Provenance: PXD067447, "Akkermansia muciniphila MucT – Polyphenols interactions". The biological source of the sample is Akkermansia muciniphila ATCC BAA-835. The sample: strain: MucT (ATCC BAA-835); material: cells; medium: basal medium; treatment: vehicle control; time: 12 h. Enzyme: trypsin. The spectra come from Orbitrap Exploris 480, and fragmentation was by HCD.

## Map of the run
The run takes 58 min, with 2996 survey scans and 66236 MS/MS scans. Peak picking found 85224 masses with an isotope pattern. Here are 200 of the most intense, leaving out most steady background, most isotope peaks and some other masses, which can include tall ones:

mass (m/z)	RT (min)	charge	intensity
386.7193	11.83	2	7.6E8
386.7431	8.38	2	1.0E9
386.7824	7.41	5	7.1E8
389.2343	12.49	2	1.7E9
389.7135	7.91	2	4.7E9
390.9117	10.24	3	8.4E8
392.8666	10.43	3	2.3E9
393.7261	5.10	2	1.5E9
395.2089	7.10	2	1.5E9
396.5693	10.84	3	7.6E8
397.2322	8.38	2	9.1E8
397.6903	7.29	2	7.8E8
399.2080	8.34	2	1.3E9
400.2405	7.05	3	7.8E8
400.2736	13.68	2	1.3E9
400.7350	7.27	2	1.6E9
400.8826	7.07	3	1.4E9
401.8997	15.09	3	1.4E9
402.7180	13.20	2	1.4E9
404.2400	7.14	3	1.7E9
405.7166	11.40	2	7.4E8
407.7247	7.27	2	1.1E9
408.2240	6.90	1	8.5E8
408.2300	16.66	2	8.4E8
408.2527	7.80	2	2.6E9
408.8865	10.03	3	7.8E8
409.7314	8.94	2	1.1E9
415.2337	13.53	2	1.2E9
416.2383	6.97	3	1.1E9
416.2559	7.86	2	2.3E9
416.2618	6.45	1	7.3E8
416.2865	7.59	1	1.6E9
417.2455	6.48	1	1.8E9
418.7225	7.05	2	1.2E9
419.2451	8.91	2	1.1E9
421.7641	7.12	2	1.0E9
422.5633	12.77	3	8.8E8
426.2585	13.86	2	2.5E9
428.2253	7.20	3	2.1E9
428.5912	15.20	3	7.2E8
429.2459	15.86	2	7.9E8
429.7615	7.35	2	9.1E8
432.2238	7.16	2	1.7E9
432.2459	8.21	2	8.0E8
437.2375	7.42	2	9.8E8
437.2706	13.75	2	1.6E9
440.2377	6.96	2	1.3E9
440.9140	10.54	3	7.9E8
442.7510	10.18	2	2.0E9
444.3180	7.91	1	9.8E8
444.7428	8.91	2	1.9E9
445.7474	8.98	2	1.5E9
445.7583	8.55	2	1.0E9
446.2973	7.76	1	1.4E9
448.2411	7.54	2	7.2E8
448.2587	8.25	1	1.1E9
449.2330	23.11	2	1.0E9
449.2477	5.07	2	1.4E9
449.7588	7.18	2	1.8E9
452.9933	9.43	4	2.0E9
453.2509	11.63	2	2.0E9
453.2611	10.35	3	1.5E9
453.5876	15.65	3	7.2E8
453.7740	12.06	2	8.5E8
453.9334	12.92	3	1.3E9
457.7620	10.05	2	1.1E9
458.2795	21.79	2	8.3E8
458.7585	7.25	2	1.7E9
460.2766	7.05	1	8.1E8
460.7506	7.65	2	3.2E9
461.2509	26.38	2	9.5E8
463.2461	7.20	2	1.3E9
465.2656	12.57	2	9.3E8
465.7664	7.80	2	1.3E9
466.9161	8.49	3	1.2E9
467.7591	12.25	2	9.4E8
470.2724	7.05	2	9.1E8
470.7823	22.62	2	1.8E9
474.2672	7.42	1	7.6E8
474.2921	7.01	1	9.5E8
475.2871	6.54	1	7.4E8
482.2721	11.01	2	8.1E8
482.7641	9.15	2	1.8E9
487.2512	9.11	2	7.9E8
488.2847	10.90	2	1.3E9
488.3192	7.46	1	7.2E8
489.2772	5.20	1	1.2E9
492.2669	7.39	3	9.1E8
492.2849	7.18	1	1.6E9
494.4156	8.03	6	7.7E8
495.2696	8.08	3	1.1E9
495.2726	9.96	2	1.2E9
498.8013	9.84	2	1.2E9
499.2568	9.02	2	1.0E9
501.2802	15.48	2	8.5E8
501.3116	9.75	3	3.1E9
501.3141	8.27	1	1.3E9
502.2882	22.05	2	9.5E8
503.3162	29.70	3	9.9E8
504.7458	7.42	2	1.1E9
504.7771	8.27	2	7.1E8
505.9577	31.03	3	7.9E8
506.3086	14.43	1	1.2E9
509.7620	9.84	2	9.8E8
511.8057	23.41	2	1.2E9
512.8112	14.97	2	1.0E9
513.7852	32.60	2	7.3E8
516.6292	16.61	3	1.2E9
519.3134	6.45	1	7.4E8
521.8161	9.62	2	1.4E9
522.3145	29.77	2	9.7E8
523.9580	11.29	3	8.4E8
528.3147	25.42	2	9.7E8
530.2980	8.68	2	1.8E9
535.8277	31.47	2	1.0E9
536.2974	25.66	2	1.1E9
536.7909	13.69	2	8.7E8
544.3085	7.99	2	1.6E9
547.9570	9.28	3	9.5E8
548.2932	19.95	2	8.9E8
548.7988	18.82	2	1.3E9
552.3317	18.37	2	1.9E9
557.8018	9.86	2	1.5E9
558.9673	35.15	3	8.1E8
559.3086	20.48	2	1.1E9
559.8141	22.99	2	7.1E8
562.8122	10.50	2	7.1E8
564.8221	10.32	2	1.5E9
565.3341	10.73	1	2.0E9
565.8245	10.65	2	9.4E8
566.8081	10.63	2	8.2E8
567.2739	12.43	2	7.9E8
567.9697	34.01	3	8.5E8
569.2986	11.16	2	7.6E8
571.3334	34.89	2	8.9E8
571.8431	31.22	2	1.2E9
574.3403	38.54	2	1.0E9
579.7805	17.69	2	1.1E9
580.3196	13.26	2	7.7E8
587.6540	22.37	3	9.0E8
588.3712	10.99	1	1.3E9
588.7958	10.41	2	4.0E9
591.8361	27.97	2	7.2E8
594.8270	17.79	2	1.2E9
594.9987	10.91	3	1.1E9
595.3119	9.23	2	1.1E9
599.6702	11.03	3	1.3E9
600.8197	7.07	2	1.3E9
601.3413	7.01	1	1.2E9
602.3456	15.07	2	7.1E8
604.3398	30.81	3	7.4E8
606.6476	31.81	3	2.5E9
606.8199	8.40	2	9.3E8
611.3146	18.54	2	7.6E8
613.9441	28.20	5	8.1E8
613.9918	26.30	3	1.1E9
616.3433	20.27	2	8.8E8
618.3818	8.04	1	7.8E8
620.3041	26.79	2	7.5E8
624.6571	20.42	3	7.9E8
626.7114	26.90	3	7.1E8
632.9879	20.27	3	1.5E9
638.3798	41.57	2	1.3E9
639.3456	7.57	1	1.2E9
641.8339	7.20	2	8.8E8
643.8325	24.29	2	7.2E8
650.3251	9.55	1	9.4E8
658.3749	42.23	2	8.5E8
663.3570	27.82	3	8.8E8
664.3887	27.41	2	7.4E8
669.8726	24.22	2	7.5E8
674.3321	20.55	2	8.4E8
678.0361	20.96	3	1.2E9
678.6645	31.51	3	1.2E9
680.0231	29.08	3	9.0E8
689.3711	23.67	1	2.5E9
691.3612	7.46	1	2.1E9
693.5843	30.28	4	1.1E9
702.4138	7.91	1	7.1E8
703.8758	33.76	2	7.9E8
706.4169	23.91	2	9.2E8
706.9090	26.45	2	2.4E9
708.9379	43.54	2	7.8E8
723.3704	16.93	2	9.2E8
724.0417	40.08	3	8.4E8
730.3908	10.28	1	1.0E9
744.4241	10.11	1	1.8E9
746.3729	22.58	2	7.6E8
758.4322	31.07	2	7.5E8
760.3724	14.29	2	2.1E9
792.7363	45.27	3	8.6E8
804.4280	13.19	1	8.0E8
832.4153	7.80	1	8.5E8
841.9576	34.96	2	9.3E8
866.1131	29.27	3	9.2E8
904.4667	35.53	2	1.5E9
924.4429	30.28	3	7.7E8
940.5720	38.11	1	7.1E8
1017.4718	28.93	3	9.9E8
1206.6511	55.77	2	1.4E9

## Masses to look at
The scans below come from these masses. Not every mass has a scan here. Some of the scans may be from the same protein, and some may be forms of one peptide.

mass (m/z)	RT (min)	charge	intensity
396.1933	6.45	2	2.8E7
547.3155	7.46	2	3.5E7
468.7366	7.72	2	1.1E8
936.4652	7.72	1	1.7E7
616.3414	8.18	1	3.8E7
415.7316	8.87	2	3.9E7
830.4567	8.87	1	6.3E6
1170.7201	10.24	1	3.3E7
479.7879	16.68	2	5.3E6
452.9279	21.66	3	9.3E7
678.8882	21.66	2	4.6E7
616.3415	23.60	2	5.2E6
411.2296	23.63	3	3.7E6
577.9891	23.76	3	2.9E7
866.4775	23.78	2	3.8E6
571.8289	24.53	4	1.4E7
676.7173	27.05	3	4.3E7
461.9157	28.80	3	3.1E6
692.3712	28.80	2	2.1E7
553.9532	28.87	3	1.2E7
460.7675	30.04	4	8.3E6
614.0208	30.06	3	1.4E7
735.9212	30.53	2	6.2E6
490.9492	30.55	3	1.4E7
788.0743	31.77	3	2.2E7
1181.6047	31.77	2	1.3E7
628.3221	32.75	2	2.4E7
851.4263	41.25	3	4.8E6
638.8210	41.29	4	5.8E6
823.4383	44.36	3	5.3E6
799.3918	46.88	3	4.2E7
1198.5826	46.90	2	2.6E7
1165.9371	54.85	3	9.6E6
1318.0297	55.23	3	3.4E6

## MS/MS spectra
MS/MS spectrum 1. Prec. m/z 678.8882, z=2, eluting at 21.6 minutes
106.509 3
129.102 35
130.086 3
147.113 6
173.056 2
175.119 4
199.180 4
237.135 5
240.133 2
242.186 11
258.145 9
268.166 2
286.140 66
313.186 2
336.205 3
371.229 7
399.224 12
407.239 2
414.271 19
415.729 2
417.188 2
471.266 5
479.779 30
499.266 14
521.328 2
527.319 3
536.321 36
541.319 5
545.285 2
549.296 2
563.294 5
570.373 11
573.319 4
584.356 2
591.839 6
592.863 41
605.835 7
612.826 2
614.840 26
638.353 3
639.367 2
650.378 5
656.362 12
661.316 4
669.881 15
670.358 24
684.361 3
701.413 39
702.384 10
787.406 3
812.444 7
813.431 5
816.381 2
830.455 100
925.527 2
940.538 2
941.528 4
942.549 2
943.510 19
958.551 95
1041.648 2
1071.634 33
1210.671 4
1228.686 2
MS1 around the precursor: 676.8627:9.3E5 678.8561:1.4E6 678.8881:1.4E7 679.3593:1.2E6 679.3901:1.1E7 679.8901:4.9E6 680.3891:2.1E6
Proposed peptide: GDILKEMRPGLK [very high]
Protein: Phosphoribosylformylglycinamidine synthase subunit PurL (purL, B2UP02)
Assignments: 129.102 y1-H2O, 130.086 y1-NH3, 147.113 y1, 173.056 b2, 242.186 y2-H2O, 258.145 a3, 268.166 int PGL, 286.140 b3, 371.229 a4, 399.224 b4, 414.271 y4, 415.729 y7^2+, 471.266 y8-NH3^2+, 479.779 y8^2+, 527.319 b5, 536.321 y9^2+, 545.285 int KEMR, 549.296 b10^2+, 570.373 y5, 584.356 y10-NH3^2+, 592.863 y10^2+, 605.835 b11^2+, 638.353 b6-H2O, 650.378 y11^2+, 656.362 b6, 669.881 parent-H2O^2+, 701.413 y6, 787.406 b7, 812.444 y7-H2O, 813.431 y7-NH3, 830.455 y7, 940.538 y8-H2O, 941.528 y8-NH3, 943.510 b8, 958.551 y8, 1071.634 y9, 1210.671 b11

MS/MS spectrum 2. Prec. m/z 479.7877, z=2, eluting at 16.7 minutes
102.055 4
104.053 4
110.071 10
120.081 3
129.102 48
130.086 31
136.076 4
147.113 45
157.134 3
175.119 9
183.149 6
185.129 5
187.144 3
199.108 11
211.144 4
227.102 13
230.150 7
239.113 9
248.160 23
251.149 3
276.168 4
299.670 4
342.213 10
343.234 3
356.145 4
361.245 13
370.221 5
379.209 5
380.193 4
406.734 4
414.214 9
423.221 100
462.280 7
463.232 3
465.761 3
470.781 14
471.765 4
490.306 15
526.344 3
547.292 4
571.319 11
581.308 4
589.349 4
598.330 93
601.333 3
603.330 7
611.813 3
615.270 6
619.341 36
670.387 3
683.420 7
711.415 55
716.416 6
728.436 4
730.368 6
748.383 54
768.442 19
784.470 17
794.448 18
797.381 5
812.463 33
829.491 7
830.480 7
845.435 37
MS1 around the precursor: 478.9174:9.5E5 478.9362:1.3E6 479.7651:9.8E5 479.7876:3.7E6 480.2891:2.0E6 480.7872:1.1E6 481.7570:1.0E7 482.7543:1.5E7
Proposed peptide: GGVRLDLTK [very high]
Protein: Phosphoribosylformylglycinamidine synthase subunit PurL (purL, B2UP02)
Assignments: 129.102 y1-H2O, 130.086 y1-NH3, 147.113 y1, 230.150 y2-H2O, 248.160 y2, 299.670 b6^2+, 343.234 y3-H2O, 361.245 y3, 370.221 b4, 406.734 b8^2+, 470.781 parent-H2O^2+, 581.308 b6-NH3, 589.349 y5, 598.330 b6, 683.420 a7, 711.415 b7, 728.436 y6-NH3, 784.470 a8, 794.448 b8-H2O, 812.463 b8

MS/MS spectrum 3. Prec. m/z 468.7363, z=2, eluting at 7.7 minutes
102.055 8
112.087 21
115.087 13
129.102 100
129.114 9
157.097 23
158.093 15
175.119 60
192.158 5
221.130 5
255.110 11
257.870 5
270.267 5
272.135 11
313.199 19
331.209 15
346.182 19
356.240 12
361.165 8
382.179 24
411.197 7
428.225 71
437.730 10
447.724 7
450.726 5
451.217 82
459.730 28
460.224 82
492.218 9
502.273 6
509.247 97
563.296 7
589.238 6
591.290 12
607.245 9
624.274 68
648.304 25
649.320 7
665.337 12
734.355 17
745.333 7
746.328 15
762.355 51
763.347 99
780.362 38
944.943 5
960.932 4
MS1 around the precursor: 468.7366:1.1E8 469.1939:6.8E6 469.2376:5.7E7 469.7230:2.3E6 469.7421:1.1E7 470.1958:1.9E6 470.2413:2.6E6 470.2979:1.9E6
Proposed peptide: GVRDYGNR [very high]
Protein: Phosphoribosylformylglycinamidine synthase subunit PurL (purL, B2UP02)
Assignments: 112.087 imm R-NH3, 129.102 a2, 129.114 imm R, 157.097 b2, 158.093 y1-NH3, 175.119 y1, 272.135 y2-NH3, 313.199 b3, 346.182 y3, 382.179 y6-NH3^2+, 411.197 b4-NH3, 428.225 b4, 459.730 parent-H2O^2+, 460.224 parent-NH3^2+, 492.218 y4-NH3, 509.247 y4, 563.296 a5, 591.290 b5, 607.245 y5-NH3, 624.274 y5, 648.304 b6, 734.355 a7, 745.333 b7-NH3, 762.355 b7, 763.347 y6-NH3

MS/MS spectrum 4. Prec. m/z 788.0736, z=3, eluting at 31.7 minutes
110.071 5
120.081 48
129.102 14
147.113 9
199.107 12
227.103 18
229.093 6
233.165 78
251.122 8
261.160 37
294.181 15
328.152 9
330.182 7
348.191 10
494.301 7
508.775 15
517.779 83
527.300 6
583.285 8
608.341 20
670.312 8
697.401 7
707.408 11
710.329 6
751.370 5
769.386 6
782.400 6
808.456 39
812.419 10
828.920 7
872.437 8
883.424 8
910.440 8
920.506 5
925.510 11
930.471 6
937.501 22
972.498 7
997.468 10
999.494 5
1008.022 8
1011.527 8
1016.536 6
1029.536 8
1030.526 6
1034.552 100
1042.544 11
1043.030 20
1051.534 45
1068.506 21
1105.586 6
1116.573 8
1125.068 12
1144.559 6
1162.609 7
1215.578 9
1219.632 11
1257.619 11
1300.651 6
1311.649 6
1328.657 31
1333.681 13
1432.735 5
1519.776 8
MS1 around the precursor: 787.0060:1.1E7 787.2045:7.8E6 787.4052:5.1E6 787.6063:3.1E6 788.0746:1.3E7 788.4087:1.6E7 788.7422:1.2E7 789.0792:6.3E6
Proposed peptide: IFSASISHSVNGGAPETVNSLFK [very high]
Protein: Phosphoribosylformylglycinamidine synthase subunit PurL (purL, B2UP02)
Assignments: 110.071 imm H, 120.081 imm F, 129.102 y1-H2O, 147.113 y1, 199.107 int PE-CO, 227.103 int PE, 229.093 int NGG, 233.165 a2, 261.160 b2, 294.181 y2, 328.152 int PET, 330.182 b3-H2O, 348.191 b3, 494.301 y4, 508.775 y9-H2O^2+, 517.779 y9^2+, 608.341 y5, 707.408 y6, 782.400 parent-NH3^3+, 808.456 y7, 828.920 y16^2+, 872.437 y17^2+, 930.471 b9, 937.501 y8, 972.498 y19^2+, 999.494 y20-NH3^2+, 1008.022 y20^2+, 1011.527 b10-H2O, 1016.536 y9-H2O, 1029.536 b10, 1034.552 y9, 1051.534 y21^2+, 1105.586 y10, 1125.068 y22^2+, 1162.609 y11, 1219.632 y12, 1257.619 b13, 1328.657 b14, 1333.681 y13, 1432.735 y14, 1519.776 y15

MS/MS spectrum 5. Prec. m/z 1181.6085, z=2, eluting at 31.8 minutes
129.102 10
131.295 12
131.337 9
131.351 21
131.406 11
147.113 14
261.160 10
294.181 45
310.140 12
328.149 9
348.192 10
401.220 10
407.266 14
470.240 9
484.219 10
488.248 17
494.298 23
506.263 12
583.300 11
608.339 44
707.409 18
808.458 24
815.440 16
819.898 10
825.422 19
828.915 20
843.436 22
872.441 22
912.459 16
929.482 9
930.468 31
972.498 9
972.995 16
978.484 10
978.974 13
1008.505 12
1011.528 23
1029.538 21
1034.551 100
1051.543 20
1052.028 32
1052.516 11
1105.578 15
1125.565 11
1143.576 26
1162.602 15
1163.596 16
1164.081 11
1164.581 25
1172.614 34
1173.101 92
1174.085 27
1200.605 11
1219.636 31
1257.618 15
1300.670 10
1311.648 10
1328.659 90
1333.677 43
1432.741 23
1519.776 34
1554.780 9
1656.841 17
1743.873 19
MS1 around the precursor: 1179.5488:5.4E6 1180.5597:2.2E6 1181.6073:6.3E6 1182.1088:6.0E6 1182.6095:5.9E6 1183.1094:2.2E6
Same neutral mass as scan 4, at another charge and at about the same time. The peaks in common include that scan's y12, y13, y14, y15, y16^2+, y17^2+, y19^2+ and y21^2+.
Proposed peptide: IFSASISHSVNGGAPETVNSLFK [very high]
Protein: Phosphoribosylformylglycinamidine synthase subunit PurL (purL, B2UP02)
Assignments: 129.102 y1-H2O, 147.113 y1, 261.160 b2, 294.181 y2, 310.140 int PET-H2O, 328.149 int PET, 348.192 b3, 401.220 b4-H2O, 407.266 y3, 488.248 b5-H2O, 494.298 y4, 506.263 b5, 608.339 y5, 707.409 y6, 808.458 y7, 815.440 a8, 819.898 b17-NH3^2+, 825.422 b8-H2O, 828.915 y16^2+, 843.436 b8, 872.441 y17^2+, 912.459 b9-H2O, 930.468 b9, 972.498 y19^2+, 972.995 y19^2+ 13C, 978.484 b20^2+, 1011.528 b10-H2O, 1029.538 b10, 1034.551 y9, 1051.543 y21^2+, 1105.578 y10, 1125.565 b11-H2O, 1143.576 b11, 1162.602 y11, 1163.596 y11 13C, 1172.614 parent-H2O^2+, 1173.101 parent-NH3^2+, 1200.605 b12, 1219.636 y12, 1257.618 b13, 1300.670 a14, 1311.648 b14-NH3, 1328.659 b14, 1333.677 y13, 1432.741 y14, 1519.776 y15, 1656.841 y16, 1743.873 y17

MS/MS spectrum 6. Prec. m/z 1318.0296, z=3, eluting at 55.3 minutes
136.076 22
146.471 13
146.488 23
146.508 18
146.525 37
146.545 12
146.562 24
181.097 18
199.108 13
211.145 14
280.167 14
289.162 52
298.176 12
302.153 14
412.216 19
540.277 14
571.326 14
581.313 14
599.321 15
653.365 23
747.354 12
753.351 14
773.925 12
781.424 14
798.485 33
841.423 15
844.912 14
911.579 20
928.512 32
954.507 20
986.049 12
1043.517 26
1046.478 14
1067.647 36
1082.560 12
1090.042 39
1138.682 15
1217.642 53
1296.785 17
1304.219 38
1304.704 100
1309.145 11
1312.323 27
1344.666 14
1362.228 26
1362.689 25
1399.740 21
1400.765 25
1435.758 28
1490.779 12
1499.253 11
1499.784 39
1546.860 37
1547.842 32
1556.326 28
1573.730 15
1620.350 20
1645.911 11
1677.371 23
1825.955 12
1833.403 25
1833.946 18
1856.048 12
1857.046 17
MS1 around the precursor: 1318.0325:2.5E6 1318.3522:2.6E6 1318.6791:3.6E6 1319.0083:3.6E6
Proposed peptide: MGIPTVNGAIQFDPTYIYN(+0.98)PLVFCGTAGVIPRGDILK [high]
Protein: Phosphoribosylformylglycinamidine synthase subunit PurL (purL, B2UP02)
Assignments: 136.076 imm Y, 181.097 int PT-H2O, 199.108 int PT, 211.145 int IP, 280.167 int PTV-H2O, 298.176 int PTV, 302.153 b3, 540.277 int PTVNGA, 571.326 a6, 581.313 b6-H2O, 599.321 b6, 753.351 b8-NH3, 773.925 y15^2+, 798.485 y7, 841.423 b9, 911.579 y8, 928.512 y18^2+, 954.507 b10, 986.049 y19^2+, 1067.647 y10, 1082.560 b11, 1138.682 y11, 1217.642 y34^3+, 1296.785 y13, 1304.704 y24^2+, 1312.323 parent-NH3^3+, 1344.666 b13, 1362.228 y25^2+, 1435.758 y26^2+, 1490.779 y27-H2O^2+, 1499.784 y27^2+, 1546.860 y15, 1556.326 y28^2+, 1620.350 y30^2+, 1645.911 y16, 1677.371 y31^2+, 1825.955 y34^2+, 1856.048 y18, 1857.046 y18 13C

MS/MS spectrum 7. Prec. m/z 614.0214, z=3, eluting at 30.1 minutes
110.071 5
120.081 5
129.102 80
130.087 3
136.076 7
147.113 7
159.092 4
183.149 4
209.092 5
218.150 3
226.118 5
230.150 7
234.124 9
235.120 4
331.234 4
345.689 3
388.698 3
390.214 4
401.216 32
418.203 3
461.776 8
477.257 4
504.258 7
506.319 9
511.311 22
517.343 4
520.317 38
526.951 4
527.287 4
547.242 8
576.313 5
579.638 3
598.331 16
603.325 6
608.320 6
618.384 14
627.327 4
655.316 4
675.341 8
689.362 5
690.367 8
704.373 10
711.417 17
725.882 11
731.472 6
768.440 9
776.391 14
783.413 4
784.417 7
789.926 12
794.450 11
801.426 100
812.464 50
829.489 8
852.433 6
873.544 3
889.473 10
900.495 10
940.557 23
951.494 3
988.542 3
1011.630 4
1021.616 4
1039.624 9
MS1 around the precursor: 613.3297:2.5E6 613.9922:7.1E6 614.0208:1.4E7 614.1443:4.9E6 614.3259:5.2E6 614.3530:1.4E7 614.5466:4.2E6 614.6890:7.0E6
Compared with scan 2, the neutral mass is about 881.48 Da heavier. Shared peaks include that scan's b6, b7, b8 and y1.
Proposed peptide: GGVRLDLTKVPTVNGWK [very high]
Protein: Phosphoribosylformylglycinamidine synthase subunit PurL (purL, B2UP02)
Assignments: 129.102 y1-H2O, 130.087 y1-NH3, 147.113 y1, 159.092 imm W, 230.150 int TK, 390.214 y3, 401.216 y7^2+, 461.776 b9-H2O^2+, 504.258 y4, 511.311 b10-H2O^2+, 520.317 b10^2+, 598.331 b6, 603.325 y5, 655.316 int PTVNGW, 704.373 y6, 711.417 b7, 783.413 y7-H2O, 794.450 b8-H2O, 801.426 y7, 812.464 b8, 900.495 y8, 940.557 b9, 1011.630 a10, 1021.616 b10-H2O, 1039.624 b10
Looks chimeric with: NKPHVNVGTIGHVDHGKTSLTAAITSVLAK (5+, m/z 613.94): 218.150 y2, 331.234 y3, 477.257 b4, 618.384 y6, 690.367 b6, 731.472 y7, 873.544 y9

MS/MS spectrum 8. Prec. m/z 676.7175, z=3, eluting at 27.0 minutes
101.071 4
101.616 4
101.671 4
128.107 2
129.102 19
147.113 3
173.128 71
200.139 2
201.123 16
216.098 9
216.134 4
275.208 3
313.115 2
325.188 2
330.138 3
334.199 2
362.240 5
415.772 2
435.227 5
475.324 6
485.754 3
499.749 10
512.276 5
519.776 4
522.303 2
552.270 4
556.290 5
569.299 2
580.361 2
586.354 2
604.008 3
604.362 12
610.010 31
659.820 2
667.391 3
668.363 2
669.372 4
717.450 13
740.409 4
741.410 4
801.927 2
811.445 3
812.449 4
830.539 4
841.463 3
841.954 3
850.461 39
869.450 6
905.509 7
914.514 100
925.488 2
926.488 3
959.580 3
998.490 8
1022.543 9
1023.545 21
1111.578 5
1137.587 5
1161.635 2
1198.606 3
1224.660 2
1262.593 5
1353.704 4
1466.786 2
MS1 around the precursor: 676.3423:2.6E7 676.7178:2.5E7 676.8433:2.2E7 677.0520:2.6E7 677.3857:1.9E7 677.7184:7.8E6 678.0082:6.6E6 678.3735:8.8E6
Proposed peptide: TVPVRNLSSDELLELSKK [very high]
Protein: Phosphoribosylformylglycinamidine synthase subunit PurL (purL, B2UP02)
Assignments: 129.102 y1-H2O, 147.113 y1, 173.128 a2, 201.123 b2, 216.134 int SK, 275.208 y2, 325.188 b6-H2O^2+, 334.199 b6^2+, 362.240 y3, 415.772 y7^2+, 475.324 y4, 580.361 int PVRNL, 586.354 y5-H2O, 604.362 y5, 610.010 y16^3+, 667.391 b6, 717.450 y6, 830.539 y7, 905.509 y16-H2O^2+, 914.514 y16^2+, 959.580 y8, 1161.635 y10, 1198.606 b11
Looks chimeric with: TNNPNAAFLAYR (2+, m/z 676.34): 216.098 b2, 330.138 b3, 522.303 y4, 669.372 y5, 740.409 y6, 811.445 y7, 925.488 y8, 1022.543 y9

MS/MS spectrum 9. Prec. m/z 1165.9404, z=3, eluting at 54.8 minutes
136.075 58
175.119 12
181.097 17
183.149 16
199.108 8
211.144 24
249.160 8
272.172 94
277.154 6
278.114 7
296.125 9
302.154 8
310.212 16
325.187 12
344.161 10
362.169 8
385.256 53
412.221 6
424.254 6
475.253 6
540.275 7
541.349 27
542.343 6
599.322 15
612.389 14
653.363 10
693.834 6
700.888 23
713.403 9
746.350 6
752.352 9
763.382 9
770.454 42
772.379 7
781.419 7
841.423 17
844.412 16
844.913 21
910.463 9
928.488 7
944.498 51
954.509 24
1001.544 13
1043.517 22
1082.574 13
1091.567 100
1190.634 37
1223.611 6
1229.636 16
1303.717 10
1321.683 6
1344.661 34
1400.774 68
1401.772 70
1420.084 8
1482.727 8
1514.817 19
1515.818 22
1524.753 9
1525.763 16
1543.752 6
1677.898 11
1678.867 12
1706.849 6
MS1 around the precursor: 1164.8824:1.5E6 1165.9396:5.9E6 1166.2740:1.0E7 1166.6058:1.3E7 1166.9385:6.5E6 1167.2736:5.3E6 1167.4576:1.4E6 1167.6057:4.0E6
Compared with scan 6, the neutral mass is about 456.27 Da lighter. Recurring here: scan 6's b3, b6, b9, b10, b11 and b13.
Proposed peptide: MGIPTVNGAIQFDPTYIYNPLVFC(+71.04)GTAGVIPR [high]
Protein: Phosphoribosylformylglycinamidine synthase subunit PurL (purL, B2UP02)
Assignments: 136.075 imm Y, 175.119 y1, 181.097 int PT-H2O, 183.149 int IP-CO, 199.108 int PT, 211.144 int IP, 249.160 int YI-CO, 272.172 y2, 277.154 int YI, 278.114 int YN, 302.154 b3, 310.212 int PLV, 325.187 int NPL, 344.161 int PTY-H2O, 362.169 int PTY, 385.256 y3, 412.221 int PTVN, 424.254 int NPLV, 475.253 int PTYI, 540.275 int PTVNGA, 541.349 y5, 599.322 b6, 612.389 y6, 700.888 y13^2+, 770.454 y8, 841.423 b9, 944.498 y9, 954.509 b10, 1082.574 b11, 1091.567 y10, 1190.634 y11, 1229.636 b12, 1303.717 y12, 1344.661 b13, 1400.774 y13, 1401.772 y13 13C, 1514.817 y14, 1515.818 y14 13C, 1524.753 b15-H2O, 1525.763 b15-H2O 13C

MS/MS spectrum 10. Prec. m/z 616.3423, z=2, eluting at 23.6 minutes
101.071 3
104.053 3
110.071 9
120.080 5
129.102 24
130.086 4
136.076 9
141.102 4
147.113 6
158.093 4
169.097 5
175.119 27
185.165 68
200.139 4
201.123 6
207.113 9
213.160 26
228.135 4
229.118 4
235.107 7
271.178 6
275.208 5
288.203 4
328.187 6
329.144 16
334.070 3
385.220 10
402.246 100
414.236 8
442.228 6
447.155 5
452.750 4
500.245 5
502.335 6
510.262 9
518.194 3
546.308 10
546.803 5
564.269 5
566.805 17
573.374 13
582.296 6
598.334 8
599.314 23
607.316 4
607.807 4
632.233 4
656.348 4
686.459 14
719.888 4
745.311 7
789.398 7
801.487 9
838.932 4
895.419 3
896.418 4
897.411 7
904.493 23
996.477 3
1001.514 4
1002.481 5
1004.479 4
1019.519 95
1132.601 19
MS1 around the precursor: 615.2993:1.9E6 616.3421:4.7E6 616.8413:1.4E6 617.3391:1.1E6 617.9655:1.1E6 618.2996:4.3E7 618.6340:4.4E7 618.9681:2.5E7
Proposed peptide: VLDCDIANLKK [very high]
Protein: Phosphoribosylformylglycinamidine synthase subunit PurL (purL, B2UP02)
Assignments: 129.102 y1-H2O, 130.086 y1-NH3, 147.113 y1, 185.165 a2, 200.139 int NL-CO, 201.123 int LD-CO, 213.160 b2, 228.135 int NL, 229.118 int LD, 275.208 y2, 328.187 b3, 334.070 int DCD, 447.155 int LDCD, 452.750 y8^2+, 502.335 y4, 510.262 y9^2+, 566.805 y10^2+, 573.374 y5, 686.459 y6, 801.487 y7, 904.493 y8, 1001.514 y9-H2O, 1019.519 y9, 1132.601 y10

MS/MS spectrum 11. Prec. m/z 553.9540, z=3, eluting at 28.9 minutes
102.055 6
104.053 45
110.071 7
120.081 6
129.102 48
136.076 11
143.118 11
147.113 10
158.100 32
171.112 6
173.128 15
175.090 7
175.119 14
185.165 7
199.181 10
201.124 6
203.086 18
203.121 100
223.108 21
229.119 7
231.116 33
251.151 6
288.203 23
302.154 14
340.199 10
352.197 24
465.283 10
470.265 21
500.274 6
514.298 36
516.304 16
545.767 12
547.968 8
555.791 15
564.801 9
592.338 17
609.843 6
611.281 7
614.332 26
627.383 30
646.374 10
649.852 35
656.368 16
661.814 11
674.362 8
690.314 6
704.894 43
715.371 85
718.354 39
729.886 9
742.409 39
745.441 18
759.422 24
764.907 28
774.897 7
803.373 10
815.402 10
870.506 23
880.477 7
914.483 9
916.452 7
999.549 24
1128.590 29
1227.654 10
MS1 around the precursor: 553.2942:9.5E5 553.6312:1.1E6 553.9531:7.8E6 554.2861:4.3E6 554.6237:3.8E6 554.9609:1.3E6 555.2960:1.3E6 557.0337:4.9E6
Proposed peptide: MVMAVEEKDLPELR [very high]
Protein: Phosphoribosylformylglycinamidine synthase subunit PurL (purL, B2UP02)
Assignments: 102.055 imm E, 104.053 imm M, 143.118 int AV-CO, 171.112 int AV, 175.090 int MA-CO, 175.119 y1, 201.124 int VE-CO, 203.086 int MA, 203.121 a2, 229.119 int VE, 231.116 b2, 288.203 y2, 302.154 int VMA, 500.274 y8^2+, 514.298 y4, 555.791 y9-H2O^2+, 564.801 y9^2+, 614.332 y10^2+, 627.383 y5, 649.852 y11^2+, 715.371 y12^2+, 742.409 y6, 764.907 y13^2+, 870.506 y7, 999.549 y8, 1128.590 y9, 1227.654 y10

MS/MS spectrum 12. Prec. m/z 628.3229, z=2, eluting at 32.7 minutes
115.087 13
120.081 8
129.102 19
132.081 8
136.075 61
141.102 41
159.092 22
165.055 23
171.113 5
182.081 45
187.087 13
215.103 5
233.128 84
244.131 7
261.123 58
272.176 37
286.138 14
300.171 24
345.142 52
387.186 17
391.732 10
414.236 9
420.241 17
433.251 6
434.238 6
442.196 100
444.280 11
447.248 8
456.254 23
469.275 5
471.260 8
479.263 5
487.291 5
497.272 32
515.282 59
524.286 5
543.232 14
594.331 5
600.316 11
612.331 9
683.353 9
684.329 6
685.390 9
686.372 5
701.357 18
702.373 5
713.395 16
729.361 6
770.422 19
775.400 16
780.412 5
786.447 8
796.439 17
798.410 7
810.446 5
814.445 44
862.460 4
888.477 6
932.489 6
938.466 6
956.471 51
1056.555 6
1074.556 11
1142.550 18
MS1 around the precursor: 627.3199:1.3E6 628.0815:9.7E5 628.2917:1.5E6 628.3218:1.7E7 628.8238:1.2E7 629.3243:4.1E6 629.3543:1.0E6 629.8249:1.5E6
Proposed peptide: LWKDGLTPYY [very high]
Protein: Phosphoribosylformylglycinamidine synthase subunit PurL (purL, B2UP02)
Assignments: 136.075 imm Y, 159.092 imm W, 171.113 int GL, 182.081 y1, 233.128 int PY-CO, 244.131 int KD, 261.123 int PY, 272.176 a2, 286.138 int DGL, 300.171 b2, 345.142 y2, 387.186 int DGLT, 414.236 int KDGL, 442.196 y3, 447.248 b8-H2O^2+, 456.254 b8^2+, 600.316 b5, 713.395 b6, 786.447 a7, 796.439 b7-H2O, 814.445 b7, 938.466 y8-H2O, 956.471 y8, 1056.555 b9-H2O, 1074.556 b9, 1142.550 y9

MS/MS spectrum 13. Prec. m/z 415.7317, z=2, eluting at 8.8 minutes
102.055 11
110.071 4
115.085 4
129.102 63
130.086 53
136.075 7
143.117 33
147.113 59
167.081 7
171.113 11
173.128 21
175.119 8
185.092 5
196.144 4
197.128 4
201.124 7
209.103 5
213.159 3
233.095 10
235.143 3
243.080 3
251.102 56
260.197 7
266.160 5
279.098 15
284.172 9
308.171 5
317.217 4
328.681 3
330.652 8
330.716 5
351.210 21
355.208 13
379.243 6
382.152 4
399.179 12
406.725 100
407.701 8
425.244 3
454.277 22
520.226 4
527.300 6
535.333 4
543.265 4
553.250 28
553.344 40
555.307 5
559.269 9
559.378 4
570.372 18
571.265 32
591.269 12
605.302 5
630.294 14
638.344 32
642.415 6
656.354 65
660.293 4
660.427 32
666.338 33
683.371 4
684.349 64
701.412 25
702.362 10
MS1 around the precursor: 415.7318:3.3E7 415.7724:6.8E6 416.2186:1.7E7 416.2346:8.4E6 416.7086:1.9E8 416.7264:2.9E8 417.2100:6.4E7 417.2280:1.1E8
Against scan 1, the neutral mass is about 526.31 Da lighter. Shared peaks include scan 1's y1, y5 and y6. Shifted by that mass: that scan's b11 to 684.349 (b6 here).
Proposed peptide: EMRPGLK [very high]
Protein: Phosphoribosylformylglycinamidine synthase subunit PurL (purL, B2UP02)
Assignments: 102.055 a1, 129.102 y1-H2O, 130.086 y1-NH3, 143.117 int GL-CO, 147.113 y1, 171.113 int GL, 233.095 a2, 243.080 b2-H2O, 260.197 y2, 317.217 y3, 351.210 y6^2+, 399.179 b3-H2O, 406.725 parent-H2O^2+, 553.250 b5-H2O, 553.344 y5-NH3, 570.372 y5, 571.265 b5, 656.354 a6, 666.338 b6-H2O, 684.349 b6, 701.412 y6

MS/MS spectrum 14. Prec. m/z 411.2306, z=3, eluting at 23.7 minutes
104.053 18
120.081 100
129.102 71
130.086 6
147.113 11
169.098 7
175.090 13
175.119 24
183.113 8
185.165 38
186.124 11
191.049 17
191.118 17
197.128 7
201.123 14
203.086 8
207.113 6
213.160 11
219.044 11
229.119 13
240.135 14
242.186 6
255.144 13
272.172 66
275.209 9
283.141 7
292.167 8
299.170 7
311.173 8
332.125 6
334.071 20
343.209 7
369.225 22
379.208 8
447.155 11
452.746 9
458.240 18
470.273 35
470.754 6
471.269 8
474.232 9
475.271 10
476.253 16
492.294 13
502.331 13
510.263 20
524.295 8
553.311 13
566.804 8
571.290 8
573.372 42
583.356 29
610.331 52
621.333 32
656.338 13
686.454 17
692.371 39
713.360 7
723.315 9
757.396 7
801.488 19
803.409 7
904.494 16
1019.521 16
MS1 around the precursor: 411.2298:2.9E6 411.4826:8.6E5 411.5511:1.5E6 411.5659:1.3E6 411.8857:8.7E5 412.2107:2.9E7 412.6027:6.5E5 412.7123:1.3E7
Same neutral mass as scan 10, at another charge and at about the same time. The peaks in common include scan 10's y5, y6, y7, y8, y8^2+, y9, y9^2+ and y10^2+.
Proposed peptide: VLDCDIANLKK [very high]
Protein: Phosphoribosylformylglycinamidine synthase subunit PurL (purL, B2UP02)
Assignments: 129.102 y1-H2O, 130.086 y1-NH3, 147.113 y1, 185.165 a2, 213.160 b2, 275.209 y2, 299.170 int IAN, 334.071 int DCD, 447.155 int LDCD, 452.746 y8^2+, 502.331 y4, 510.263 y9^2+, 566.804 y10^2+, 573.372 y5, 686.454 y6, 801.488 y7, 904.494 y8, 1019.521 y9
Looks chimeric with: MAELGFR (2+, m/z 412.21): 175.119 y1, 203.086 b2, 332.125 b3, 379.208 y3, 492.294 y4, 621.333 y5, 692.371 y6

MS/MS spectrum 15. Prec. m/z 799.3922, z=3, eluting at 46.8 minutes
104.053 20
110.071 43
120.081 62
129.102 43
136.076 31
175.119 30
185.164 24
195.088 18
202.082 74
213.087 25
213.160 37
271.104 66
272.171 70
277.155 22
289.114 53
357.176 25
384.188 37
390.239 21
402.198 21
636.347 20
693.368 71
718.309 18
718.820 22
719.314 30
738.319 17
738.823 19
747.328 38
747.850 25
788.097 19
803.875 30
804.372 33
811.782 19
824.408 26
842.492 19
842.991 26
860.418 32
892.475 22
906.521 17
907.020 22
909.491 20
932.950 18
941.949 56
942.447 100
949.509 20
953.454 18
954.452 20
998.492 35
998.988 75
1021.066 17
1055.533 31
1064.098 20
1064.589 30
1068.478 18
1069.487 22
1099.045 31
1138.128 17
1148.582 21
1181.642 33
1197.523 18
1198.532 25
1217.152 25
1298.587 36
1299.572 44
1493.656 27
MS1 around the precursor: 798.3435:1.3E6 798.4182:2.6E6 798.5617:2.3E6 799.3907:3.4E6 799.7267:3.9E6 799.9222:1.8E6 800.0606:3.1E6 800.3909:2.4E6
Proposed peptide: SNSLLYLIGHTEDEMGGSVFAR [very high]
Protein: Phosphoribosylformylglycinamidine synthase subunit PurL (purL, B2UP02)
Assignments: 104.053 imm M, 110.071 imm H, 120.081 imm F, 136.076 imm Y, 175.119 y1, 202.082 b2, 271.104 b3-H2O, 289.114 b3, 384.188 b4-H2O, 390.239 int LLY, 402.198 b4, 636.347 y6, 693.368 y7, 738.319 y14-NH3^2+, 738.823 y14-NH3^2+ 13C, 824.408 y8, 953.454 y9, 954.452 y9 13C, 1068.478 y10, 1069.487 y10 13C, 1181.642 b11-H2O, 1197.523 y11, 1198.532 y11 13C

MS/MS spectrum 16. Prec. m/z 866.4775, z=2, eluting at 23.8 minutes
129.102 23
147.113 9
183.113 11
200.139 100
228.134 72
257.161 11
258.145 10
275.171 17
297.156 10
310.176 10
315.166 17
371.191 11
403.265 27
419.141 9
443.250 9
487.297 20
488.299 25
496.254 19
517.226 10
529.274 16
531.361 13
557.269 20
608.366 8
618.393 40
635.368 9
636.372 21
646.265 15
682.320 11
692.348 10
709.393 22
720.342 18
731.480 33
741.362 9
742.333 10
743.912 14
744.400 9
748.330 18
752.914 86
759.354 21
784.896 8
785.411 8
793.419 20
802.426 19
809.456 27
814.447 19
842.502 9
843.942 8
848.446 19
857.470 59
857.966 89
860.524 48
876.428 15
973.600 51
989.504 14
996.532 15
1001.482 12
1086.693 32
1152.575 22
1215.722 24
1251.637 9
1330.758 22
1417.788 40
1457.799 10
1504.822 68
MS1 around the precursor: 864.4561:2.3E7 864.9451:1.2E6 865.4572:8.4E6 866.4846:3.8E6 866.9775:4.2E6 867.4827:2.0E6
Proposed peptide: NLSSDELLELSKKQK [very high]
Protein: Phosphoribosylformylglycinamidine synthase subunit PurL (purL, B2UP02)
Assignments: 129.102 y1-H2O, 147.113 y1, 200.139 a2, 228.134 b2, 257.161 y2-H2O, 258.145 y2-NH3, 275.171 y2, 297.156 b3-H2O, 315.166 b3, 403.265 y3, 419.141 int SSDE, 443.250 int LELS, 487.297 y8^2+, 517.226 b5, 531.361 y4, 608.366 y10^2+, 618.393 y5, 646.265 b6, 709.393 y12^2+, 731.480 y6, 742.333 b7-NH3, 743.912 y13-H2O^2+, 744.400 y13-NH3^2+, 752.914 y13^2+, 759.354 b7, 793.419 b14^2+, 809.456 y14^2+, 842.502 y7-H2O, 857.470 parent-H2O^2+, 857.966 parent-NH3^2+, 860.524 y7, 973.600 y8, 1001.482 b9, 1086.693 y9, 1215.722 y10, 1330.758 y11, 1417.788 y12, 1457.799 b13, 1504.822 y13

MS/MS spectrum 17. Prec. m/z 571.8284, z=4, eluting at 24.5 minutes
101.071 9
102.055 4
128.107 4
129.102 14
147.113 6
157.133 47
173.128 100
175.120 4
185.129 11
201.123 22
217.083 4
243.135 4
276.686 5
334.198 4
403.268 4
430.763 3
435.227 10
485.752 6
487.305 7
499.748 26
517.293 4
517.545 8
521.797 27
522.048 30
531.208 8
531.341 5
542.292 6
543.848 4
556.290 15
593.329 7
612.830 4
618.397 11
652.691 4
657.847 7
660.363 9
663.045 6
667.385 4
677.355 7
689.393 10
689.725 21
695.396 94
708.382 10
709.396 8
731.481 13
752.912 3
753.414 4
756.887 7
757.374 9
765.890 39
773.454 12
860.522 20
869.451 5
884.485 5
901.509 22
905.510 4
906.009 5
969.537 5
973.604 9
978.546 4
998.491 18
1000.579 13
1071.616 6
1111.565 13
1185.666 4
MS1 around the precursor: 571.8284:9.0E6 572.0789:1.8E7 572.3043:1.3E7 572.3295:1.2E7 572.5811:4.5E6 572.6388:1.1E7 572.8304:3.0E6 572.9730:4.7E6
Against scan 8, the neutral mass is about 256.15 Da heavier. Recurring here: that scan's b2, b6, b6^2+ and y1. Shifted by that mass, divided by the ion's charge: that scan's y3 to 618.397 (y5 here), y4 to 731.481 (y6 here), y5 to 860.522 (y7 here), y6 to 973.604 (y8 here), y7^2+ to 543.848 (y9^2+ here).
Proposed peptide: TVPVRNLSSDELLELSKKQK [very high]
Protein: Phosphoribosylformylglycinamidine synthase subunit PurL (purL, B2UP02)
Assignments: 101.071 imm Q, 102.055 imm E, 129.102 y1-H2O, 147.113 y1, 173.128 a2, 201.123 b2, 334.198 b6^2+, 403.268 y3, 430.763 y7^2+, 487.305 y8^2+, 521.797 y18^4+, 522.048 y18^4+ 13C, 543.848 y9^2+, 618.397 y5, 663.045 y17^3+, 667.385 b6, 695.396 y18^3+, 709.396 y12^2+, 731.481 y6, 752.912 y13^2+, 753.414 y13^2+ 13C, 860.522 y7, 973.604 y8
Looks chimeric with: AIDTENAVQLEDLKR (3+, m/z 572.31): 175.120 y1, 185.129 b2, 660.363 y5, 773.454 y6, 901.509 y7, 1000.579 y8, 1071.616 y9, 1185.666 y10

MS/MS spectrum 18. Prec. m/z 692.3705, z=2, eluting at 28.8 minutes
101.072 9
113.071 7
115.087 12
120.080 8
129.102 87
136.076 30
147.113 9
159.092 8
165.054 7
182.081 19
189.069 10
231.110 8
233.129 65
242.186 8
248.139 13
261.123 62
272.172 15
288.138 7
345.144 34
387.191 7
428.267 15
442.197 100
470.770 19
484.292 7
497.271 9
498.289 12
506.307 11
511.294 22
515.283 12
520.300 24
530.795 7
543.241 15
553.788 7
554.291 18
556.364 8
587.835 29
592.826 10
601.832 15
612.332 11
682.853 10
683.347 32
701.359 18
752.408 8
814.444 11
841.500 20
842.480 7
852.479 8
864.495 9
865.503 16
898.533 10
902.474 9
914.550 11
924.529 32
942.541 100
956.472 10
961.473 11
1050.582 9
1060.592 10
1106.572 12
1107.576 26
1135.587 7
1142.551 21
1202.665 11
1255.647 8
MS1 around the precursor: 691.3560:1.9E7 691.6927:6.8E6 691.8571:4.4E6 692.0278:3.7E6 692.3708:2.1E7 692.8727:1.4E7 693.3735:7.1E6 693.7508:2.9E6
Against scan 12, the neutral mass is about 128.10 Da heavier. Shared peaks include that scan's y1, y2, y3, y8 and y9. Shifted by that mass, divided by the ion's charge: that scan's b2 to 428.267 (b3 here), b6 to 841.500 (b7 here), b7 to 942.541 (b8 here), b8^2+ to 520.300 (b9^2+ here), b9 to 1202.665 (b10 here).
Proposed peptide: KLWKDGLTPYY [very high]
Protein: Phosphoribosylformylglycinamidine synthase subunit PurL (purL, B2UP02)
Assignments: 136.076 imm Y, 159.092 imm W, 182.081 y1, 233.129 int PY-CO, 242.186 b2, 261.123 int PY, 345.144 y2, 428.267 b3, 442.197 y3, 511.294 b9-H2O^2+, 520.300 b9^2+, 543.241 y4, 556.364 b4, 592.826 b10-H2O^2+, 601.832 b10^2+, 841.500 b7, 914.550 a8, 924.529 b8-H2O, 942.541 b8, 956.472 y8, 1142.551 y9, 1202.665 b10, 1255.647 y10

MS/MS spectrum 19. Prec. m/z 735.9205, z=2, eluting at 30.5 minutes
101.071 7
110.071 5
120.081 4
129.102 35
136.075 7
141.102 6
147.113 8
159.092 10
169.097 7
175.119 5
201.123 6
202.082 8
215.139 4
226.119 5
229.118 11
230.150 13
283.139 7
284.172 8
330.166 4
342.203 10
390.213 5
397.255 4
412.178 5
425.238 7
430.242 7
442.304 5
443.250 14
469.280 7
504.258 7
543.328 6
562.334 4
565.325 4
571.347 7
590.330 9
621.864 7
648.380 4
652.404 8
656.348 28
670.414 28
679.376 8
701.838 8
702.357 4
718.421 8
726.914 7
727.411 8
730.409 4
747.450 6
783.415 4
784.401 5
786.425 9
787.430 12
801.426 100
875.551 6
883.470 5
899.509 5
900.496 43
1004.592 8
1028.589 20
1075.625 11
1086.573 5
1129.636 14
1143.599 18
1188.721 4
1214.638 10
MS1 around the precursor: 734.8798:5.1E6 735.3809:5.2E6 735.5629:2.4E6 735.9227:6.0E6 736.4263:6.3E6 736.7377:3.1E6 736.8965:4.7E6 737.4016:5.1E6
Against scan 7, the neutral mass is about 369.22 Da lighter. The peaks in common include that scan's y1, y3, y4, y7 and y8. Moved by the same mass: scan 7's b6 to 229.118 (b2 here), b7 to 342.203 (b3 here), b8 to 443.250 (b4 here), b9 to 571.347 (b5 here), b10 to 670.414 (b6 here).
Proposed peptide: LDLTKVPTVNGWK [very high]
Protein: Phosphoribosylformylglycinamidine synthase subunit PurL (purL, B2UP02)
Assignments: 129.102 y1-H2O, 147.113 y1, 159.092 imm W, 201.123 a2, 215.139 int LT, 229.118 b2, 230.150 int TK, 330.166 int DLT, 342.203 b3, 390.213 y3, 425.238 b4-H2O, 442.304 int LTKV, 443.250 b4, 504.258 y4, 565.325 y10^2+, 571.347 b5, 621.864 y11^2+, 652.404 b6-H2O, 670.414 b6, 679.376 y12^2+, 726.914 parent-H2O^2+, 727.411 parent-NH3^2+, 783.415 y7-H2O, 784.401 y7-NH3, 801.426 y7, 883.470 y8-NH3, 900.496 y8, 1028.589 y9, 1129.636 y10
Looks chimeric with: SAPAGGELGWISPAR (2+, m/z 734.88): 175.119 y1, 430.242 y4, 543.328 y5, 786.425 y7, 899.509 y8

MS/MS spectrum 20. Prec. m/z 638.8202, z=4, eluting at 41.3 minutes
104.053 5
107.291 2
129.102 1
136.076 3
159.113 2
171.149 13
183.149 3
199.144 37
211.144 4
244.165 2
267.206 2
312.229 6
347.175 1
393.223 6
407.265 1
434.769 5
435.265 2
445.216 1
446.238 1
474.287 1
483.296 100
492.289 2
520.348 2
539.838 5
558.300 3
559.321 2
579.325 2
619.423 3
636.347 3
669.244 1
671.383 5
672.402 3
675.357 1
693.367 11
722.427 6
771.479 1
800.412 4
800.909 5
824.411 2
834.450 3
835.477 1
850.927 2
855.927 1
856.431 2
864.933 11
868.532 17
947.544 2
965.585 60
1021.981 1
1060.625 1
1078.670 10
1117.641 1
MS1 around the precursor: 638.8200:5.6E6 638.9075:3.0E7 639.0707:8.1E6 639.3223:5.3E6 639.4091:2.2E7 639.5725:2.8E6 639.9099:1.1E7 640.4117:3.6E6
Against scan 15, the neutral mass is about 156.10 Da heavier. The peaks in common include scan 15's y6, y7 and y8. Shifted by that mass: scan 15's b3 to 445.216 (b4 here), b4 to 558.300 (b5 here).
Proposed peptide: RSNSLLYLIGHTEDEMGGSVFAR [very high]
Protein: Phosphoribosylformylglycinamidine synthase subunit PurL (purL, B2UP02)
Assignments: 104.053 imm M, 136.076 imm Y, 393.223 y3, 445.216 b4, 474.287 y4-H2O, 492.289 y4, 558.300 b5, 559.321 b10^2+, 579.325 y5, 636.347 y6, 671.383 b6, 675.357 y7-H2O, 693.367 y7, 800.412 b14^2+, 800.909 b14^2+ 13C, 824.411 y8, 834.450 b7, 855.927 b15-H2O^2+, 856.431 b15-H2O^2+ 13C, 864.933 b15^2+, 947.544 b8, 1021.981 b19-H2O^2+, 1060.625 b9, 1117.641 b10
Looks chimeric with: VVIPPVLIVCPK (2+, m/z 638.91): 199.144 b2, 244.165 y2, 312.229 b3, 347.175 y3, 771.479 y7, 868.532 y8, 965.585 y9, 1078.670 y10

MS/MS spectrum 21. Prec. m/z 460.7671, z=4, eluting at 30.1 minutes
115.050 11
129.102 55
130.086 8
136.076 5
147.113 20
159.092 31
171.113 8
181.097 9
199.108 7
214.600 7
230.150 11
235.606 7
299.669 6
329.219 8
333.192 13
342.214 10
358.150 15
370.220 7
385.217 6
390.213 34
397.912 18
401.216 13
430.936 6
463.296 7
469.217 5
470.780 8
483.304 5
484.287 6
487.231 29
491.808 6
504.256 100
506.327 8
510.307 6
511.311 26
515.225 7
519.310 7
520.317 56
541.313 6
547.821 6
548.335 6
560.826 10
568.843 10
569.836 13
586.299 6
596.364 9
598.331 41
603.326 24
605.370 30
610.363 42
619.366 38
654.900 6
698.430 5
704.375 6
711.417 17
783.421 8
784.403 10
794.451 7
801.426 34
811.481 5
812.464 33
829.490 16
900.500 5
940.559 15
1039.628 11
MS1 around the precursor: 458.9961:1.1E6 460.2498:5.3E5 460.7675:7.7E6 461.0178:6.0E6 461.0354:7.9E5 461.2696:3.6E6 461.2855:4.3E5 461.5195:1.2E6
Same neutral mass as scan 7, in a different charge state and at about the same time. The peaks in common include that scan's y1, y3, y4, y5, y6, y7, y7^2+ and y8.
Proposed peptide: GGVRLDLTKVPTVNGWK [very high]
Protein: Phosphoribosylformylglycinamidine synthase subunit PurL (purL, B2UP02)
Assignments: 115.050 b2, 129.102 y1-H2O, 130.086 y1-NH3, 147.113 y1, 159.092 imm W, 171.113 int PT-CO, 181.097 int PT-H2O, 199.108 int PT, 230.150 int TK, 299.669 b6^2+, 329.219 int TKV, 333.192 y2, 358.150 int NGW, 370.220 b4, 385.217 int RLD, 390.213 y3, 401.216 y7^2+, 470.780 b9^2+, 483.304 b5, 484.287 b14^3+, 487.231 y4-NH3, 504.256 y4, 511.311 b10-H2O^2+, 520.317 b10^2+, 568.843 b11^2+, 586.299 y5-NH3, 598.331 b6, 603.326 y5, 610.363 b12-H2O^2+, 619.366 b12^2+, 704.375 y6, 711.417 b7, 783.421 y7-H2O, 784.403 y7-NH3, 794.451 b8-H2O, 801.426 y7, 812.464 b8, 900.500 y8, 940.559 b9, 1039.628 b10

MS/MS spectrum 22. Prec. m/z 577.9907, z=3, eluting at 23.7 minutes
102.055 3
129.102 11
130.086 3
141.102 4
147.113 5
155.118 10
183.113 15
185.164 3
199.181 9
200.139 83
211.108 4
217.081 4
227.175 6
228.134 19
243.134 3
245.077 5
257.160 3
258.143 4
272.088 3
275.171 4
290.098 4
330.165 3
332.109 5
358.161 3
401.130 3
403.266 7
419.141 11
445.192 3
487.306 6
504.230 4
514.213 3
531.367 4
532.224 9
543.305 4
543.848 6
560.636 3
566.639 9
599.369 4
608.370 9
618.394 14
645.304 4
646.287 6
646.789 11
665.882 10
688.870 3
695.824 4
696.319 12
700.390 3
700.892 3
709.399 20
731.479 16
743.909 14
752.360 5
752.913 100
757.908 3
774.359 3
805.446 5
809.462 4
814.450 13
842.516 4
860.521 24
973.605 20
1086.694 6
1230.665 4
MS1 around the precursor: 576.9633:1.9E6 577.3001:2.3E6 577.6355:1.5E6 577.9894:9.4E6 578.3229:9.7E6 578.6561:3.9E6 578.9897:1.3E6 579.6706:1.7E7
The same neutral mass as scan 16, in a different charge state and at about the same time. Recurring here: scan 16's y7, y8, y8^2+, y9, y10^2+, y12^2+, y13^2+ and y14^2+.
Proposed peptide: NLSSDELLELSKKQK [very high]
Protein: Phosphoribosylformylglycinamidine synthase subunit PurL (purL, B2UP02)
Assignments: 102.055 imm E, 129.102 y1-H2O, 130.086 y1-NH3, 147.113 y1, 199.181 int LL-CO, 200.139 a2, 211.108 b2-NH3, 217.081 int DE-CO, 227.175 int LL, 228.134 b2, 243.134 int EL, 245.077 int DE, 257.160 y2-H2O, 258.143 y2-NH3, 272.088 int SSD-H2O, 275.171 y2, 290.098 int SSD, 330.165 int ELS, 332.109 int SDE, 358.161 int DEL, 403.266 y3, 419.141 int SSDE, 445.192 int SDEL, 487.306 y8^2+, 531.367 y4, 543.848 y9^2+, 599.369 y10-H2O^2+, 608.370 y10^2+, 618.394 y5, 665.882 y11^2+, 700.390 y12-H2O^2+, 700.892 y12-NH3^2+, 709.399 y12^2+, 731.479 y6, 743.909 y13-H2O^2+, 752.913 y13^2+, 809.462 y14^2+, 842.516 y7-H2O, 860.521 y7, 973.605 y8, 1086.694 y9

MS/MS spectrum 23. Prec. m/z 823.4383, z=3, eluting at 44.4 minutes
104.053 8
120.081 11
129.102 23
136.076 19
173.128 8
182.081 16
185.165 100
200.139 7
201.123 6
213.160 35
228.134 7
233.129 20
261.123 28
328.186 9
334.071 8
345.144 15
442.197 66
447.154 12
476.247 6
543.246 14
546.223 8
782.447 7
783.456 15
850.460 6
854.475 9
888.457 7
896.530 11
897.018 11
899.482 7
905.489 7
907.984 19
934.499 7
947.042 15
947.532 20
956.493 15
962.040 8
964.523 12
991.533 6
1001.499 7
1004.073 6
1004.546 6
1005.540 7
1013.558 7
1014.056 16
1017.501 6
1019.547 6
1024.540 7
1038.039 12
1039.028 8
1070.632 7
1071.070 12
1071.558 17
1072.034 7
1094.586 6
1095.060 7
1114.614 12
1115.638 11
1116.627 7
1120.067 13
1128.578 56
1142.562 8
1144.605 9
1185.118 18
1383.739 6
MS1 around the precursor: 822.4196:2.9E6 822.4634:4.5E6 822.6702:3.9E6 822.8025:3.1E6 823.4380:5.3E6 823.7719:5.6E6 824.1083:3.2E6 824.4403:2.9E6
Relative to scan 18, the neutral mass is about 1084.57 Da heavier. Shared peaks include scan 18's y1, y2, y3, y4 and y9.
Proposed peptide: VLDCDIANLKKLWKDGLTPYY [very high]
Protein: Phosphoribosylformylglycinamidine synthase subunit PurL (purL, B2UP02)
Assignments: 136.076 imm Y, 182.081 y1, 185.165 a2, 200.139 int NL-CO, 213.160 b2, 228.134 int NL, 233.129 int PY-CO, 261.123 int PY, 328.186 b3, 334.071 int DCD, 345.144 y2, 442.197 y3, 447.154 int LDCD, 543.246 y4, 546.223 b5, 905.489 y15^2+, 962.040 y16^2+, 1005.540 b18-NH3^2+, 1014.056 b18^2+, 1019.547 y17^2+, 1071.070 y18^2+, 1120.067 y19-NH3^2+, 1128.578 y19^2+, 1142.562 y9, 1185.118 y20^2+, 1383.739 y11

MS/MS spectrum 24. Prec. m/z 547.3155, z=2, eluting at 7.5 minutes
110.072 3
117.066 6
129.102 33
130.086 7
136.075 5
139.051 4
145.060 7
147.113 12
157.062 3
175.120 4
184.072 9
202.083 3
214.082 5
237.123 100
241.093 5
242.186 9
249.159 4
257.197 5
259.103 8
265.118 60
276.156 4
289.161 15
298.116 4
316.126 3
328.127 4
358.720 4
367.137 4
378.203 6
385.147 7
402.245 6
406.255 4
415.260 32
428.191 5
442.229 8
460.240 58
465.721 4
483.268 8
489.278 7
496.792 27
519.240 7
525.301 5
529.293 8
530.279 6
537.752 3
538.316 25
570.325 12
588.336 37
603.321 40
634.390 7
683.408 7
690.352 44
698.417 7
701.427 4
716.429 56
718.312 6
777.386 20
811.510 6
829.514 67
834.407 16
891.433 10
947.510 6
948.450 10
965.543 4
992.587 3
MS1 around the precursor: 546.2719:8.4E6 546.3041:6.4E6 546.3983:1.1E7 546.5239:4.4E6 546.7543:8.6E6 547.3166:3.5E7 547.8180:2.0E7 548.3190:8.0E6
Proposed peptide: TYIKKPSEK [very high]
Protein: Phosphoribosylformylglycinamidine synthase subunit PurL (purL, B2UP02)
Assignments: 129.102 y1-H2O, 130.086 y1-NH3, 136.075 imm Y, 147.113 y1, 237.123 a2, 242.186 int IK, 257.197 int KK, 265.118 b2, 276.156 y2, 358.720 y6^2+, 378.203 b3, 406.255 y7-H2O^2+, 415.260 y7^2+, 442.229 y4-H2O, 460.240 y4, 496.792 y8^2+, 538.316 parent-H2O^2+, 570.325 y5-H2O, 588.336 y5, 634.390 b5, 698.417 y6-H2O, 716.429 y6, 811.510 y7-H2O, 829.514 y7, 947.510 b8

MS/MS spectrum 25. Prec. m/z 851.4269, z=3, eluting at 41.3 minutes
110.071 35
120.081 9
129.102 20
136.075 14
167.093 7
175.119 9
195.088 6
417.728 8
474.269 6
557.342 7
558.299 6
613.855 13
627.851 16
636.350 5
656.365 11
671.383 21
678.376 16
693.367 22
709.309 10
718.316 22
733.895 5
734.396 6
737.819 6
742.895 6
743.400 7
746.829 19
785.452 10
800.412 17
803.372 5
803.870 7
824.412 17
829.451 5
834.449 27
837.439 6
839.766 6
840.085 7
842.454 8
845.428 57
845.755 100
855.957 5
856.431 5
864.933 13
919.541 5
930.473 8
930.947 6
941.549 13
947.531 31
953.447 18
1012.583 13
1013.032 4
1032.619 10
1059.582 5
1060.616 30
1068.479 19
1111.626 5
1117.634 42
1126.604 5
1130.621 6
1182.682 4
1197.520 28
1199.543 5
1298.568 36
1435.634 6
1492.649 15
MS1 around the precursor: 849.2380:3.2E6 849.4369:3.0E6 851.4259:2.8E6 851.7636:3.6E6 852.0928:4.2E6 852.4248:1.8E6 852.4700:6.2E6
Same neutral mass as scan 20, in a different charge state and at about the same time. Shared peaks include scan 20's b8, b9, b10, b14^2+, b15^2+, y6, y7 and y8.
Proposed peptide: RSNSLLYLIGHTEDEMGGSVFAR [very high]
Protein: Phosphoribosylformylglycinamidine synthase subunit PurL (purL, B2UP02)
Assignments: 110.071 imm H, 120.081 imm F, 136.075 imm Y, 167.093 int GH-CO, 175.119 y1, 195.088 int GH, 417.728 b7^2+, 474.269 b8^2+, 558.299 b5, 627.851 b11^2+, 636.350 y6, 671.383 b6, 678.376 b12^2+, 693.367 y7, 709.309 y13-H2O^2+, 718.316 y13^2+, 733.895 b13-H2O^2+, 734.396 b13-H2O^2+ 13C, 737.819 y14-H2O^2+, 742.895 b13^2+, 743.400 b13^2+ 13C, 746.829 y14^2+, 800.412 b14^2+, 803.372 y15^2+, 803.870 y15^2+ 13C, 824.412 y8, 834.449 b7, 845.428 parent-H2O^3+, 845.755 parent-NH3^3+, 864.933 b15^2+, 919.541 a8, 947.531 b8, 953.447 y9, 1032.619 a9, 1060.616 b9, 1068.479 y10, 1117.634 b10, 1197.520 y11, 1298.568 y12, 1435.634 y13, 1492.649 y14
Looks chimeric with: KAITEALDAKLEEVQAQADKAAVAGVDLTLPAR (4+, m/z 852.22): 557.342 y5, 785.452 y7, 1012.583 y10, 1182.682 y12

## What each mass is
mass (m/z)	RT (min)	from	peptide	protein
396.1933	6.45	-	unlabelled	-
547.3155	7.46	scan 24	TYIKKPSEK	purL
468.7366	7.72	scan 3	GVRDYGNR	purL
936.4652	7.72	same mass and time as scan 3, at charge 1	GVRDYGNR	purL
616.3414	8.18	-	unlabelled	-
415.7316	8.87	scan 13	EMRPGLK	purL
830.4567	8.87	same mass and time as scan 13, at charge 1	EMRPGLK	purL
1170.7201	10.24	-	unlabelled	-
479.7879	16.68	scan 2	GGVRLDLTK	purL
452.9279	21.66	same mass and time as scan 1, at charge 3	GDILKEMRPGLK	purL
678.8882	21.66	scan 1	GDILKEMRPGLK	purL
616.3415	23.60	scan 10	VLDCDIANLKK	purL
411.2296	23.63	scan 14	VLDCDIANLKK	purL
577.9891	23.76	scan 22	NLSSDELLELSKKQK	purL
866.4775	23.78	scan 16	NLSSDELLELSKKQK	purL
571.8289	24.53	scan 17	TVPVRNLSSDELLELSKKQK	purL
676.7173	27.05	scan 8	TVPVRNLSSDELLELSKK	purL
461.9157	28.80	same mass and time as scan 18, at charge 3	KLWKDGLTPYY	purL
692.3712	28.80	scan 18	KLWKDGLTPYY	purL
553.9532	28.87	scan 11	MVMAVEEKDLPELR	purL
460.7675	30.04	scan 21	GGVRLDLTKVPTVNGWK	purL
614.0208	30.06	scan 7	GGVRLDLTKVPTVNGWK	purL
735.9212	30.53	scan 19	LDLTKVPTVNGWK	purL
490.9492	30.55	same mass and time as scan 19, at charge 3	LDLTKVPTVNGWK	purL
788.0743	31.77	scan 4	IFSASISHSVNGGAPETVNSLFK	purL
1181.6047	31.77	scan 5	IFSASISHSVNGGAPETVNSLFK	purL
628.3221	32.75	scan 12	LWKDGLTPYY	purL
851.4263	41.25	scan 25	RSNSLLYLIGHTEDEMGGSVFAR	purL
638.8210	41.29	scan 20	RSNSLLYLIGHTEDEMGGSVFAR	purL
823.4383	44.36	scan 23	VLDCDIANLKKLWKDGLTPYY	purL
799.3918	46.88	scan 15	SNSLLYLIGHTEDEMGGSVFAR	purL
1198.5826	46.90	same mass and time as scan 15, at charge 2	SNSLLYLIGHTEDEMGGSVFAR	purL
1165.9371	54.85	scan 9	MGIPTVNGAIQFDPTYIYNPLVFC(+71.04)GTAGVIPR	purL
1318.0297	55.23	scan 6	MGIPTVNGAIQFDPTYIYN(+0.98)PLVFCGTAGVIPRGDILK	purL

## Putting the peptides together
- Scans 1, 2, 3, 4, 5, 6, 7, 8, 9, 10, 11, 12, 13, 14, 15, 16, 17, 18, 19, 20, 21, 22, 23, 24 and 25: 20 peptides of Phosphoribosylformylglycinamidine synthase subunit PurL (purL, B2UP02). These scans cover residues 8-27, 69-100, 204-255, 366-379, 628-650, 707-723 and 780-800 of its 800 residues.